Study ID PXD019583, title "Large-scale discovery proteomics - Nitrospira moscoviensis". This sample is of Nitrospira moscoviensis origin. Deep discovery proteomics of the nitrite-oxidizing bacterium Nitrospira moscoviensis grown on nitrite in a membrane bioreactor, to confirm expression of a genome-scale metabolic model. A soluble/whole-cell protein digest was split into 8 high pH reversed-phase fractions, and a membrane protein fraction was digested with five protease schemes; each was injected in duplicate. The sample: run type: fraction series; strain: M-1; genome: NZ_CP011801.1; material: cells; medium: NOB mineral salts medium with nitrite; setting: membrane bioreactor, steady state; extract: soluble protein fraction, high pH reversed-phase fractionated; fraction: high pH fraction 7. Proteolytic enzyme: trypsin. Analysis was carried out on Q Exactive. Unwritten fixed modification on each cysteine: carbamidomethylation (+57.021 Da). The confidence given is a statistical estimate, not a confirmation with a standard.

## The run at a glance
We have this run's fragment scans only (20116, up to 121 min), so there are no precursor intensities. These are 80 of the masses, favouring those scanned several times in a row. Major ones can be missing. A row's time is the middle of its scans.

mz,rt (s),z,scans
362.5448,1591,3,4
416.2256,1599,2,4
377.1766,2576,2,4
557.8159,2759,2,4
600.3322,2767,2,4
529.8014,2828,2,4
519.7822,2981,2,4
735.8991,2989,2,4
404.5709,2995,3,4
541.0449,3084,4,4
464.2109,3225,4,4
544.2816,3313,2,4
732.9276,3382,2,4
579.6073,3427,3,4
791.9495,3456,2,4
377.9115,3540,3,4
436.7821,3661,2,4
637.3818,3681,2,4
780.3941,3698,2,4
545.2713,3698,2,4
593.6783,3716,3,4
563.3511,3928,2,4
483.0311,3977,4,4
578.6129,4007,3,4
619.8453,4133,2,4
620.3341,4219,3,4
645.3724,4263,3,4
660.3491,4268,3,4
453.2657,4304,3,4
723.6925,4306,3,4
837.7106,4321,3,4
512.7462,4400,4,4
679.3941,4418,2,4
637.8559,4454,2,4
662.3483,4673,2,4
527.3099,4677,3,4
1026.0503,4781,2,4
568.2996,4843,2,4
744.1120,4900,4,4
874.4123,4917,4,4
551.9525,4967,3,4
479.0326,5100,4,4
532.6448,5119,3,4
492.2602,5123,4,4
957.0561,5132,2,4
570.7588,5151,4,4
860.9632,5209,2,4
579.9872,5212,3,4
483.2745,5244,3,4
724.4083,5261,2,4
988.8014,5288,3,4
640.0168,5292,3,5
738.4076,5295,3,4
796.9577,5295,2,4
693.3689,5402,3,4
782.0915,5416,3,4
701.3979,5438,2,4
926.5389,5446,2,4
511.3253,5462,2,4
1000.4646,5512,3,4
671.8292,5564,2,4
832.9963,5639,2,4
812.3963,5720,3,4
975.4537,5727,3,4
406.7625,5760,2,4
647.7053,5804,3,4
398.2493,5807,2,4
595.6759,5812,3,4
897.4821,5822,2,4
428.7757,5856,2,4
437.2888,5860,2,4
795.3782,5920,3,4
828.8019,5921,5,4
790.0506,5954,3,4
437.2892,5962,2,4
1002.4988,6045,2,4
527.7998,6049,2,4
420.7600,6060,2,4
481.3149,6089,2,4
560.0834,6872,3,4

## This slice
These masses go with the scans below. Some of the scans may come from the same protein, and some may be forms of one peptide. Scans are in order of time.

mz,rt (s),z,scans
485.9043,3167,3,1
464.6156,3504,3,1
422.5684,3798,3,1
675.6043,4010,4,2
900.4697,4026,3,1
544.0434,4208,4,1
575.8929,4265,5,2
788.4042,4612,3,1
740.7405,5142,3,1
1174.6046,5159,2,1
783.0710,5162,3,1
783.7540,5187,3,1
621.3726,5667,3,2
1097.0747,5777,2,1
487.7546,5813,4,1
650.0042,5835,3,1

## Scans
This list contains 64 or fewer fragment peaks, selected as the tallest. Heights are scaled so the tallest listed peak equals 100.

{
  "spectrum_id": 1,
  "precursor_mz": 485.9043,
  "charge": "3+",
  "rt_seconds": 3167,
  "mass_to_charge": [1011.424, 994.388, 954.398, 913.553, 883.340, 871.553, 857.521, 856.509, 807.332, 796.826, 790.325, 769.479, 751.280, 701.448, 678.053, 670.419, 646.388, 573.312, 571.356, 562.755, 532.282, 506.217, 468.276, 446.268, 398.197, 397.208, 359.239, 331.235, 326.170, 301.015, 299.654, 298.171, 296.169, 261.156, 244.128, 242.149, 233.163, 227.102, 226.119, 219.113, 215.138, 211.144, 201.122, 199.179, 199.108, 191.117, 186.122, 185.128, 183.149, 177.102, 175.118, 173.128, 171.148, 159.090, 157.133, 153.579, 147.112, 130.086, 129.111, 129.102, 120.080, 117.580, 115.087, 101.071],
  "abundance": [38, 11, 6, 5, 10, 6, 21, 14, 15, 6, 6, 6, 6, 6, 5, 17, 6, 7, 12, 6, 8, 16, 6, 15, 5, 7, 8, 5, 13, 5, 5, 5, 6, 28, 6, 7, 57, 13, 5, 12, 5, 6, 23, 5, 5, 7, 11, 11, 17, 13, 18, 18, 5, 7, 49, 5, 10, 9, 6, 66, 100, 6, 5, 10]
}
Peptide call: LFAIGFCDRDNK
ID confidence: 0.99
Other possibilities: nothing close
Source protein: Alpha,alpha-trehalose-phosphate synthase (UDP-forming) (NITMOv2_2494, A0A0K2GE99)
Annotation: F immonium = 120.080, y1-H2O = 129.102, y1-NH3 = 130.086, y1 = 147.112, a2 = 233.163, int. AIG = 242.149, y2-NH3 = 244.128, b2 = 261.156, y8++ = 506.217, y4 = 532.282, y9++ = 562.755, y6 = 807.332, y7 = 954.398, y8-NH3 = 994.388, y8 = 1011.424

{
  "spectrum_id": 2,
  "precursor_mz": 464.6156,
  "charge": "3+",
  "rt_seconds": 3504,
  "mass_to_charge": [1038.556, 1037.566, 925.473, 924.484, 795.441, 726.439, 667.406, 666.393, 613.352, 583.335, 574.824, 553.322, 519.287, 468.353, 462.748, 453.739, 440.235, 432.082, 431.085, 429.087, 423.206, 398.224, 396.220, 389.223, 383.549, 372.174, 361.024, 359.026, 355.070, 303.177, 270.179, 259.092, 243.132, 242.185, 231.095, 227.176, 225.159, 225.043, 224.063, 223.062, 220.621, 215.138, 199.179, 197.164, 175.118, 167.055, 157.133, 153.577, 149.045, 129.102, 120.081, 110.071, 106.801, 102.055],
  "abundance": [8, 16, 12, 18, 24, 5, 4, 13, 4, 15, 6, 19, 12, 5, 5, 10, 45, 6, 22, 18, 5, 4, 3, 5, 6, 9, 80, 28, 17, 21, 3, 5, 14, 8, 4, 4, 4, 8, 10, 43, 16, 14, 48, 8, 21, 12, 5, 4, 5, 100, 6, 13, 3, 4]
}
Peptide call: LLKLEELLHQR
ID confidence: 0.99
Other possibilities: nothing close
Source protein: Chaperone protein ClpB (clpB, A0A0K2GCG7)
Annotation: E immonium = 102.055, H immonium = 110.071, y1 = 175.118, a2 = 199.179, int. LE-CO = 215.138, y3++ = 220.621, b2 = 227.176, int. EE-CO = 231.095, int. LK = 242.185, int. LE = 243.132, int. EE = 259.092, y2 = 303.177, int. LEE = 372.174, y6-H2O++ = 389.223, y6++ = 398.224, y3-NH3 = 423.206, y3 = 440.235, y7-H2O++ = 453.739, y7++ = 462.748, b4 = 468.353, y8++ = 519.287, y4 = 553.322, y9-NH3++ = 574.824, y9++ = 583.335, y5 = 666.393, b6 = 726.439, y6 = 795.441, y7 = 924.484, y8 = 1037.566

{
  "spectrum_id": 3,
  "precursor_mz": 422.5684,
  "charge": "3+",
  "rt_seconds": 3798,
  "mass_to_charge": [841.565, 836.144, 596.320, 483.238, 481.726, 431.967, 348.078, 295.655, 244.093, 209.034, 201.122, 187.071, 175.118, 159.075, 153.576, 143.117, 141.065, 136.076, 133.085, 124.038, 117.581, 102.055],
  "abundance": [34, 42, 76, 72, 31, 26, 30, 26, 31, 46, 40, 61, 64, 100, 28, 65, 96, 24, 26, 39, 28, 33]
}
Peptide call: GEGLLSLLGNHR
ID confidence: 0.90
Other possibilities: nothing close
Source protein: Alpha,alpha-trehalose-phosphate synthase (UDP-forming) (NITMOv2_2494, A0A0K2GE99)
Annotation: E immonium = 102.055, a2 = 159.075, y1 = 175.118, b2 = 187.071, b3 = 244.093, y4 = 483.238, y5 = 596.320

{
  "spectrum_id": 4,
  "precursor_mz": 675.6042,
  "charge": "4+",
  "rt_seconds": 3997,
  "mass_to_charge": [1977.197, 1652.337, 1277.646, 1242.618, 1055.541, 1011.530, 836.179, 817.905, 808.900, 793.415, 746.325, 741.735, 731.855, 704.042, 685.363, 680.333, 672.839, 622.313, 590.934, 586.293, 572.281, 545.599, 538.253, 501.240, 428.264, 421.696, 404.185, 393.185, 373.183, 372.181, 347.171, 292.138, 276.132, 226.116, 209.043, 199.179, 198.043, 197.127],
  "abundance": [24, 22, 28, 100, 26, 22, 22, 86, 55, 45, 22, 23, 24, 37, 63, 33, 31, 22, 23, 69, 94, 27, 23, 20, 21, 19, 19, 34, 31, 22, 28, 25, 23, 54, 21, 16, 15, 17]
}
Peptide call: LAPQFQAIPVPGHTPGSHALLYNDR
ID confidence: 0.90
Other possibilities: nothing close
Source protein: Metallo-beta-lactamase superfamily hydrolase (NITMOv2_0029, A0A0K2G6B3)
Annotation: int. PGH = 292.138, int. FQA = 347.171, int. PQF = 373.183, int. PGHT = 393.185, y3 = 404.185, int. PQFQ = 501.240, y15+++ = 545.599, int. PQFQA = 572.281, y5 = 680.333, b6 = 685.363, y13-H2O++ = 731.855, y6 = 793.415, y15-H2O++ = 808.900, y15++ = 817.905, y11 = 1242.618

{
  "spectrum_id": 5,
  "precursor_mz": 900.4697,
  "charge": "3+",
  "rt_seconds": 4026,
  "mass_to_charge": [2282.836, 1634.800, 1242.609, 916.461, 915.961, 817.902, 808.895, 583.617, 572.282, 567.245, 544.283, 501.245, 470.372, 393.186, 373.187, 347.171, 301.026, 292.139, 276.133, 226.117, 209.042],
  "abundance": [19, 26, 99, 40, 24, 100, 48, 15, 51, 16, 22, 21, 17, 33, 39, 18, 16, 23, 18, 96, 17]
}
Peptide call: LAPQFQAIPVPGHTPGSHALLYNDR
ID confidence: 0.60
Other possibilities: anything else - 0.40
Source protein: Metallo-beta-lactamase superfamily hydrolase (NITMOv2_0029, A0A0K2G6B3), if the peptide is right
Annotation: int. PQ = 226.117, int. QF = 276.133, int. PGH = 292.139, int. FQA = 347.171, int. PQF = 373.187, int. PGHT = 393.186, int. PQFQ = 501.245, y4 = 567.245, int. PQFQA = 572.282, y15-H2O++ = 808.895, y15++ = 817.902, y17++ = 915.961, y17++ M+1 = 916.461, y11 = 1242.609, y15 = 1634.800

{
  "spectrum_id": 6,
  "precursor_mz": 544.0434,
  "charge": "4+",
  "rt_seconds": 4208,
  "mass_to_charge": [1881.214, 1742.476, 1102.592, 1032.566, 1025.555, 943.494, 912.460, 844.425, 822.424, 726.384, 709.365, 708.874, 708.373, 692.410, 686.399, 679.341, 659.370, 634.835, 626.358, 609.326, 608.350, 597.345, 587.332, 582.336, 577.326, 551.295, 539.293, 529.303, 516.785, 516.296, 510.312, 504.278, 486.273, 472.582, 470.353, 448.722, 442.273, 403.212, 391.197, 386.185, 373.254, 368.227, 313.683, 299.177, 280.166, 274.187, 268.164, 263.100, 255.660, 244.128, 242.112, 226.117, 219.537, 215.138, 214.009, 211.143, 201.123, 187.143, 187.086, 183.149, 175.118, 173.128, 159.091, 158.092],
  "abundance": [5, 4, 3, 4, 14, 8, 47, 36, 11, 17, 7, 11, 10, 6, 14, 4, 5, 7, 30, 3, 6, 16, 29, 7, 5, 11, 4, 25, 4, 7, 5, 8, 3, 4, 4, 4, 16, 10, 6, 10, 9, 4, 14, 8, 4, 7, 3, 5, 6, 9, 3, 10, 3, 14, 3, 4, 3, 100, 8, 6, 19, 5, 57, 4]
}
Peptide call: LTAVHHYPISIEWPSGPLR
ID confidence: 0.99
Other possibilities: nothing close
Source protein: Alpha,alpha-trehalose-phosphate synthase (UDP-forming) (NITMOv2_2494, A0A0K2GE99)
Annotation: y1-NH3 = 158.092, W immonium = 159.091, int. IS-CO = 173.128, y1 = 175.118, int. PI-CO = 183.149, a2 = 187.143, int. IS = 201.123, int. PI = 211.143, b2 = 215.138, int. PSG = 242.112, b3-H2O = 268.164, y6++ = 313.683, y3-NH3 = 368.227, y4 = 442.273, b9++ = 516.785, y5 = 529.303, y14+++ = 551.295, y6-H2O = 608.350, y6-NH3 = 609.326, y6 = 626.358, b6 = 659.370, int. PISIEW = 726.384, b7 = 822.424, b17++ = 943.494, b9 = 1032.566
Further peaks fit a co-eluting peptide: RLPASGFDVVALPMR [z=3] - y3 = 403.212, y4 = 516.296, b6 = 582.336, y5 = 587.332, y6 = 686.399, b8 = 844.425

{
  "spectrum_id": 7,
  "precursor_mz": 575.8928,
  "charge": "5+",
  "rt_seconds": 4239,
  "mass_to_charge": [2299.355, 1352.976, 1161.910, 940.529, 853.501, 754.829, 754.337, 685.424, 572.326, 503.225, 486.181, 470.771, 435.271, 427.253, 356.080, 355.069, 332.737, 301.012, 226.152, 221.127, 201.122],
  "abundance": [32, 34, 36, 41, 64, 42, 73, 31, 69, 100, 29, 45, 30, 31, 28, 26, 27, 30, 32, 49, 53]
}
Peptide call: no confident match

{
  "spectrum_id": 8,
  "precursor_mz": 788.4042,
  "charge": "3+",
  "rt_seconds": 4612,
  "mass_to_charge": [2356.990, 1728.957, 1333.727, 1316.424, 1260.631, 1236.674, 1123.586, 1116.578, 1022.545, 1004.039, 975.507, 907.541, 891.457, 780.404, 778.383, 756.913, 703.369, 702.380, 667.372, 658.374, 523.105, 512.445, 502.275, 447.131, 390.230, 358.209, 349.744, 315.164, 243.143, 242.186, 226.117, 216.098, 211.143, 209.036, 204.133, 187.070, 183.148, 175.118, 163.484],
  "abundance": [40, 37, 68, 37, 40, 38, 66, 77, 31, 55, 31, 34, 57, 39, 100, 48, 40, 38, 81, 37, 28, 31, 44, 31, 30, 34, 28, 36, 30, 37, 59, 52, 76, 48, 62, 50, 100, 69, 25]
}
Peptide call: NTVLIM(ox)TSNIGSPQIFEAQQR
ID confidence: 0.90
Other possibilities: nothing close
Source protein: Chaperone protein ClpB (clpB, A0A0K2GCG7)
Annotation: y1 = 175.118, b2 = 216.098, b3 = 315.164, y4 = 502.275, y6 = 778.383, y9 = 1116.578, y11 = 1260.631

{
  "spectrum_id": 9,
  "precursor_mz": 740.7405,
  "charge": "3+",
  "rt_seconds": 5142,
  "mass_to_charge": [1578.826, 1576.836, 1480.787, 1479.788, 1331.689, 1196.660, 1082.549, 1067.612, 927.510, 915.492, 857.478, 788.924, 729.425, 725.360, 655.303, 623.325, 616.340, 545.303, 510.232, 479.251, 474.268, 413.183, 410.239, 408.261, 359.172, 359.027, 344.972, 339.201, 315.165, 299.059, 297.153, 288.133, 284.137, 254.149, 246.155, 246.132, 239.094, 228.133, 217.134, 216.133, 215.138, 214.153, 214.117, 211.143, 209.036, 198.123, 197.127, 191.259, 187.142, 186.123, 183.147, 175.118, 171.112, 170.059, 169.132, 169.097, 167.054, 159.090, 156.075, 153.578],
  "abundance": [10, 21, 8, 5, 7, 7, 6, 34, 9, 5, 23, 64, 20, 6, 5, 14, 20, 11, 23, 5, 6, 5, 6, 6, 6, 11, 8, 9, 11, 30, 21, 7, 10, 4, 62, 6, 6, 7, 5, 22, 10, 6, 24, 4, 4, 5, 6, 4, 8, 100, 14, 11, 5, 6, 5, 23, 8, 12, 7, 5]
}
Peptide call: NVTLSKPPWEPIQLAALDAR isolated at M+1
ID confidence: 0.99
Other possibilities: nothing close
Source protein: Type II secretion system protein GspN (NITMOv2_2112, A0A0K2GCE7)
Annotation: W immonium = 159.090, y1 = 175.118, int. PI-CO = 183.147, a2 = 186.123, int. TL-CO = 187.142, int. TL-H2O = 197.127, int. SK-H2O = 198.123, int. PI = 211.143, b2 = 214.117, int. TL = 215.138, int. SK = 216.133, int. SK M+1 = 217.134, y2 = 246.155, int. PW = 284.137, b3-H2O = 297.153, b3 = 315.165, int. PIQ = 339.201, b4-H2O = 410.239, int. PWE = 413.183, y4 = 474.268, int. PPWE = 510.232, y5 = 545.303, y6 = 616.340, y7 = 729.425, y14++ = 788.924, y8 = 857.478, y10 = 1067.612, y11 = 1196.660, y13 = 1479.788, y13 M+1 = 1480.787, y14 = 1576.836

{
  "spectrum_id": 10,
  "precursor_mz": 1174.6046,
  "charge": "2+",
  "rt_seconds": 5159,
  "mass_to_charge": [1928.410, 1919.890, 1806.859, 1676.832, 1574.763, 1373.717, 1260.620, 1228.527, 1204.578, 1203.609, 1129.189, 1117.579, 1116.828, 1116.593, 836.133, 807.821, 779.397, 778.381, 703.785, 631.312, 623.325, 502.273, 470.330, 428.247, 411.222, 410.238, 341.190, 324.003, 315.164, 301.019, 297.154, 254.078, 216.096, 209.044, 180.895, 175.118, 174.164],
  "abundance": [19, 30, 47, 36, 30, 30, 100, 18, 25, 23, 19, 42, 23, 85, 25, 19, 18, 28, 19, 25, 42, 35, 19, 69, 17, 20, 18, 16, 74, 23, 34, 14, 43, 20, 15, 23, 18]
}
Peptide call: NTVLIMTSNIGSPQIFEAQQR isolated at M+1
ID confidence: 0.99
Other possibilities: nothing close
Source protein: Chaperone protein ClpB (clpB, A0A0K2GCG7)
Annotation: y1 = 175.118, b2 = 216.096, b3-H2O = 297.154, b3 = 315.164, b4-H2O = 410.238, b4-NH3 = 411.222, b4 = 428.247, y4 = 502.273, y5 = 631.312, y6 = 778.381, y14-NH3++ = 779.397, y9 = 1116.593, y10 = 1203.609, y11 = 1260.620, y12 = 1373.717, y14 = 1574.763, y16 = 1806.859

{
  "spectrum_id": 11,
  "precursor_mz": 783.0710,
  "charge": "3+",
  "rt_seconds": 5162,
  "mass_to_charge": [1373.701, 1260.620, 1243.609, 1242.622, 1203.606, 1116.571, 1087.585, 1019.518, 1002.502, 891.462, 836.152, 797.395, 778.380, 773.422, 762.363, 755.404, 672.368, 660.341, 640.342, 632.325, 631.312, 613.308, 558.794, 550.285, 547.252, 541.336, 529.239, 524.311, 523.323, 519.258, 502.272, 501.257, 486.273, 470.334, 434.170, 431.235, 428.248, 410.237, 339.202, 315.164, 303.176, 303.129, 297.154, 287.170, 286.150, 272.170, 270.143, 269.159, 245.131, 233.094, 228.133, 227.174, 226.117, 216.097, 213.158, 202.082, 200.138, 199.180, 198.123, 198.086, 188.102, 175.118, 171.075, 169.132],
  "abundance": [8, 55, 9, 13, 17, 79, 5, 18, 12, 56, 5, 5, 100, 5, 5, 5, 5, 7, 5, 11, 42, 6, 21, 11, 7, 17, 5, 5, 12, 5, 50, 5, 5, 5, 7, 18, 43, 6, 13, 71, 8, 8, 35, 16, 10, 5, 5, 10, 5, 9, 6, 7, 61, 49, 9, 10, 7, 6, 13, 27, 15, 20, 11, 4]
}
Relative to scan 8, the neutral mass is about 16.00 Da lighter. The peaks in common include that scan's b2, b3, y1, y4, y6, y9 and y11.
Peptide call: NTVLIMTSNIGSPQIFEAQQR
ID confidence: 0.99
Other possibilities: nothing close
Source protein: Chaperone protein ClpB (clpB, A0A0K2GCG7)
Annotation: y1 = 175.118, a2 = 188.102, b2-H2O = 198.086, int. PQ-CO = 198.123, int. LI-CO = 199.180, int. NI-CO = 200.138, int. SN = 202.082, int. VL = 213.158, b2 = 216.097, int. PQ = 226.117, int. LI = 227.174, int. NI = 228.133, int. MT = 233.094, int. IM = 245.131, y2-NH3 = 286.150, a3 = 287.170, b3-H2O = 297.154, int. TSN = 303.129, y2 = 303.176, b3 = 315.164, int. PQI = 339.202, b4-H2O = 410.237, b4 = 428.248, y3 = 431.235, int. MTSN = 434.170, y8-H2O++ = 501.257, y4 = 502.272, b5-H2O = 523.323, b5-NH3 = 524.311, b5 = 541.336, y9-NH3++ = 550.285, y9++ = 558.794, y5-H2O = 613.308, y5 = 631.312, b6 = 672.368, b7-H2O = 755.404, b7 = 773.422, y6 = 778.380, y7 = 891.462, y8-NH3 = 1002.502, y8 = 1019.518, b10 = 1087.585, y9 = 1116.571, y10 = 1203.606, y11-H2O = 1242.622, y11-NH3 = 1243.609, y11 = 1260.620, y12 = 1373.701

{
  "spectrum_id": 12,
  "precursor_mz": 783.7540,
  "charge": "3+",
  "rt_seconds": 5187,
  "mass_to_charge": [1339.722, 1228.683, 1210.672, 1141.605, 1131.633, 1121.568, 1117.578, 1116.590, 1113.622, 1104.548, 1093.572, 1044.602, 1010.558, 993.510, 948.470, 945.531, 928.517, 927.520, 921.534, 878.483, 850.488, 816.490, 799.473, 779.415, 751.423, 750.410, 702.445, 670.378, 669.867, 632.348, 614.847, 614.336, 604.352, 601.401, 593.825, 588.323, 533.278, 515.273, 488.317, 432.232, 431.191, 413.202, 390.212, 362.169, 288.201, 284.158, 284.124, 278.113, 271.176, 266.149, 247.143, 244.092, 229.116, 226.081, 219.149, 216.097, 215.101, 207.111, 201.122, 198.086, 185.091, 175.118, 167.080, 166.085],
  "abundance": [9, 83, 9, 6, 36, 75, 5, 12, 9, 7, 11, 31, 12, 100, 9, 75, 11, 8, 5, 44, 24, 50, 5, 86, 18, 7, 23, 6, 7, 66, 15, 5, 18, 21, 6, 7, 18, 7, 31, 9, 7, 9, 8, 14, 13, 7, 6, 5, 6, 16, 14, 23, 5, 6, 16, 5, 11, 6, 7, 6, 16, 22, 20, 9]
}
Peptide call: RFQTVFVDQPSVENTISILR
ID confidence: 0.99
Other possibilities: nothing close
Source protein: Chaperone protein ClpB (clpB, A0A0K2GCG7)
Annotation: int. PS-H2O = 167.080, y1 = 175.118, int. PS = 185.091, int. NT-H2O = 198.086, int. TV = 201.122, int. VD = 215.101, int. NT = 216.097, int. VF-CO = 219.149, int. VE = 229.116, int. DQ = 244.092, int. VF = 247.143, int. PSV-H2O = 266.149, y2-NH3 = 271.176, int. PSV = 284.158, y2 = 288.201, int. FVD = 362.169, b6++ = 390.212, int. PSVE = 413.202, b3 = 432.232, y4 = 488.317, b4-H2O = 515.273, b4 = 533.278, y5 = 601.401, a5 = 604.352, b5-H2O = 614.336, y11++ = 614.847, b5 = 632.348, y12-H2O++ = 669.867, y6 = 702.445, a6 = 751.423, b6 = 779.415, y7 = 816.490, a7 = 850.488, b7 = 878.483, y8-H2O = 927.520, y8 = 945.531, b8 = 993.510, y9 = 1044.602, a9 = 1093.572, b9-NH3 = 1104.548, y10-H2O = 1113.622, b9 = 1121.568, y10 = 1131.633, y11-H2O = 1210.672, y11 = 1228.683, y12-NH3 = 1339.722

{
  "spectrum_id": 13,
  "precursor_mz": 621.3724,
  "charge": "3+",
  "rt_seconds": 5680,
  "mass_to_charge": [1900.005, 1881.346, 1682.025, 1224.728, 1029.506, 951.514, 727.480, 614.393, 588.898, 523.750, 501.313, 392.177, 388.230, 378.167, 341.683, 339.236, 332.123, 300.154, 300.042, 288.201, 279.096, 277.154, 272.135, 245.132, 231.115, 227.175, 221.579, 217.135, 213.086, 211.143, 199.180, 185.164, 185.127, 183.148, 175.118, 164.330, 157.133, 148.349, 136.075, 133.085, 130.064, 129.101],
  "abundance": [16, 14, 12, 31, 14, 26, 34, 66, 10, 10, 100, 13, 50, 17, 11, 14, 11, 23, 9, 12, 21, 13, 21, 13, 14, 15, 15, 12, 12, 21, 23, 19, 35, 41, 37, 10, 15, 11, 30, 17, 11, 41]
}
Peptide call: LADPLKPTDLALLLVNR
ID confidence: 0.99
Other possibilities: nothing close
Source protein: Serine protease Do (degP, A0A0K2G813)
Annotation: a2 = 157.133, y1 = 175.118, int. PL-CO = 183.148, b2 = 185.127, int. LL-CO = 199.180, int. PL = 211.143, int. DP = 213.086, int. LL = 227.175, y2-NH3 = 272.135, b3 = 300.154, int. PLK = 339.236, y3 = 388.230, y4 = 501.313, y5 = 614.393, y6 = 727.480, b9 = 951.514, y11 = 1224.728

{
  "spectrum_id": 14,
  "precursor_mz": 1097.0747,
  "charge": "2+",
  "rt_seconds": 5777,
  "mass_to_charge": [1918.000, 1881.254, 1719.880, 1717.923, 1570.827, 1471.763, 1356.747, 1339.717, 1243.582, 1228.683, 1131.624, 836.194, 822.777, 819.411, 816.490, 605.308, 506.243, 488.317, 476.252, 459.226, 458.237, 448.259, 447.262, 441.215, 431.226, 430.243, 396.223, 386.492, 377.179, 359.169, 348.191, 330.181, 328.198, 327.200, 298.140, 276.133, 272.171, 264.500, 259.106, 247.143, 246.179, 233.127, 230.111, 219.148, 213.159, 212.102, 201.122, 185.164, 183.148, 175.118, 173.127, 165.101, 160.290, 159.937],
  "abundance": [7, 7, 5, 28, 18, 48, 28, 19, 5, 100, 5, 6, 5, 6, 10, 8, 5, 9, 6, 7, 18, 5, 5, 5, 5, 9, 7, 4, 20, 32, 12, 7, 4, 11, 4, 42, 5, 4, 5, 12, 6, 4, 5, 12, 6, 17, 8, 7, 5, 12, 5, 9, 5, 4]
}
Relative to scan 12, this peptide measures about 156.11 Da lighter. Shared peaks include scan 12's y1, y4, y7, y10 and y11. Moved by the same mass: that scan's b3 to 276.133 (b2 here), b4 to 377.179 (b3 here), b5 to 476.252 (b4 here).
Peptide call: FQTVFVDQPSVENTISILR
ID confidence: 0.99
Other possibilities: nothing close
Source protein: Chaperone protein ClpB (clpB, A0A0K2GCG7)
Annotation: int. TV-CO = 173.127, y1 = 175.118, int. TV = 201.122, int. QT-H2O = 212.102, int. VF-CO = 219.148, int. QT = 230.111, int. VF = 247.143, b2-NH3 = 259.106, b2 = 276.133, int. TVF-H2O = 330.181, int. TVF = 348.191, b3-H2O = 359.169, b3 = 377.179, b4-H2O = 458.237, b4-NH3 = 459.226, b4 = 476.252, y4 = 488.317, b5-H2O = 605.308, y7 = 816.490, b7-H2O = 819.411, y10 = 1131.624, y11 = 1228.683, y12-NH3 = 1339.717, y12 = 1356.747, y13 = 1471.763, y14 = 1570.827, y15 = 1717.923, y17 = 1918.000

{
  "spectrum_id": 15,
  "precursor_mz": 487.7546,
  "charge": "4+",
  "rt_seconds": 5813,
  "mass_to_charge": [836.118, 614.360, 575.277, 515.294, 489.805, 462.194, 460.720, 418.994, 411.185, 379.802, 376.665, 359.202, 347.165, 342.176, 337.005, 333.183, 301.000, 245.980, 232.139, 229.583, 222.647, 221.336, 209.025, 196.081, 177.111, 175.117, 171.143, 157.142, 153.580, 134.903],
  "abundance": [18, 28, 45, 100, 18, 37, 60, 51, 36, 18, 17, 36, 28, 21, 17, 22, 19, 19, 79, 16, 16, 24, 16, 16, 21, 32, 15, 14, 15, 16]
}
Peptide call: AHHDVFNVLLQVLDDGR
ID confidence: 0.90
Other possibilities: nothing close
Source protein: Chaperone protein ClpB (clpB, A0A0K2GCG7)
Annotation: y1 = 175.117, y2 = 232.139, y3 = 347.165, b7++ = 411.185, b8++ = 460.720, y4 = 462.194, y5 = 575.277

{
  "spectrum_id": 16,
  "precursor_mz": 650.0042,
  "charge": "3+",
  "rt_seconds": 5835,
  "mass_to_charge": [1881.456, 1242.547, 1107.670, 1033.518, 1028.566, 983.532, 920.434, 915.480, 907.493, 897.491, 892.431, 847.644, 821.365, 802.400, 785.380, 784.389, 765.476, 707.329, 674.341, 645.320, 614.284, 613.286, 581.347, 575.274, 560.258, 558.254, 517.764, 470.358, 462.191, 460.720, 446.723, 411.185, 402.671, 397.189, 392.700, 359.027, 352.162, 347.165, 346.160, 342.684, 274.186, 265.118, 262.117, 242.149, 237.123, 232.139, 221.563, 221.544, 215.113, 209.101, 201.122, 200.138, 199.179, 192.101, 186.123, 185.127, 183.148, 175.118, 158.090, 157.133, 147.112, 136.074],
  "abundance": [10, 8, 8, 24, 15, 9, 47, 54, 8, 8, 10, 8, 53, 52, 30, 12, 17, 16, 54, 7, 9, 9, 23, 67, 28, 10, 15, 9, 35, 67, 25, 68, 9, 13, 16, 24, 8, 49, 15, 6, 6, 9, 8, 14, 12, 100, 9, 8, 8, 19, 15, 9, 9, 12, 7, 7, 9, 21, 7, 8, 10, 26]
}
Same neutral mass as scan 15, at another charge and at about the same time. Shared peaks include that scan's b7++, b8++, y1, y2, y3, y4 and y5.
Peptide call: AHHDVFNVLLQVLDDGR
ID confidence: 0.99
Other possibilities: nothing close
Source protein: Chaperone protein ClpB (clpB, A0A0K2GCG7)
Annotation: y1-NH3 = 158.090, y1 = 175.118, b2 = 209.101, y2-NH3 = 215.113, y2 = 232.139, int. LQ = 242.149, int. FN = 262.117, b3 = 346.160, y3 = 347.165, int. HDV = 352.162, y7-H2O++ = 392.700, b7-NH3++ = 402.671, b7++ = 411.185, b8++ = 460.720, y4 = 462.191, y5-NH3 = 558.254, b5 = 560.258, y5 = 575.274, y6 = 674.341, b6 = 707.329, y7-H2O = 784.389, y7-NH3 = 785.380, y7 = 802.400, b7 = 821.365, a8 = 892.431, y8 = 915.480, b8 = 920.434, y9 = 1028.566, b9 = 1033.518

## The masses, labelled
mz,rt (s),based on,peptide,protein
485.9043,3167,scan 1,LFAIGFCDRDNK,"Alpha,alpha-trehalose-phosphate synthase (UDP-forming) (A0A0K2GE99)"
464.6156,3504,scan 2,LLKLEELLHQR,clpB
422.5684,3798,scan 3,GEGLLSLLGNHR,"Alpha,alpha-trehalose-phosphate synthase (UDP-forming) (A0A0K2GE99)"
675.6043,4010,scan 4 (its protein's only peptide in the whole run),LAPQFQAIPVPGHTPGSHALLYNDR,Metallo-beta-lactamase superfamily hydrolase (A0A0K2G6B3) (rests on one peptide)
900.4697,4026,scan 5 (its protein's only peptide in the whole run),LAPQFQAIPVPGHTPGSHALLYNDR (uncertain),"Metallo-beta-lactamase superfamily hydrolase (A0A0K2G6B3), if the peptide is right (rests on one peptide)"
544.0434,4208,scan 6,LTAVHHYPISIEWPSGPLR,"Alpha,alpha-trehalose-phosphate synthase (UDP-forming) (A0A0K2GE99)"
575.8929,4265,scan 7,unknown,-
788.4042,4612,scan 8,NTVLIM(ox)TSNIGSPQIFEAQQR,clpB
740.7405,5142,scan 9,NVTLSKPPWEPIQLAALDAR isolated at M+1,Type II secretion system protein GspN (A0A0K2GCE7)
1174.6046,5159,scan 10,NTVLIMTSNIGSPQIFEAQQR isolated at M+1,clpB
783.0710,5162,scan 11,NTVLIMTSNIGSPQIFEAQQR,clpB
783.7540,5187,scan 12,RFQTVFVDQPSVENTISILR,clpB
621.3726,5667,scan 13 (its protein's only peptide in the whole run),LADPLKPTDLALLLVNR,degP (rests on one peptide)
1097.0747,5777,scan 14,FQTVFVDQPSVENTISILR,clpB
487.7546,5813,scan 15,AHHDVFNVLLQVLDDGR,clpB
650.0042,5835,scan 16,AHHDVFNVLLQVLDDGR,clpB

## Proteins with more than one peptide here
- Scans 1, 3 and 6: 3 peptides of Alpha,alpha-trehalose-phosphate synthase (UDP-forming) (NITMOv2_2494, A0A0K2GE99). These scans cover residues 78-89, 197-208 and 488-506 of its 749 residues.
- Scans 2, 8, 10, 11, 12, 14, 15 and 16: 5 peptides of Chaperone protein ClpB (clpB, A0A0K2GCG7). These scans cover residues 331-350, 562-572, 685-701 and 714-734 of its 865 residues.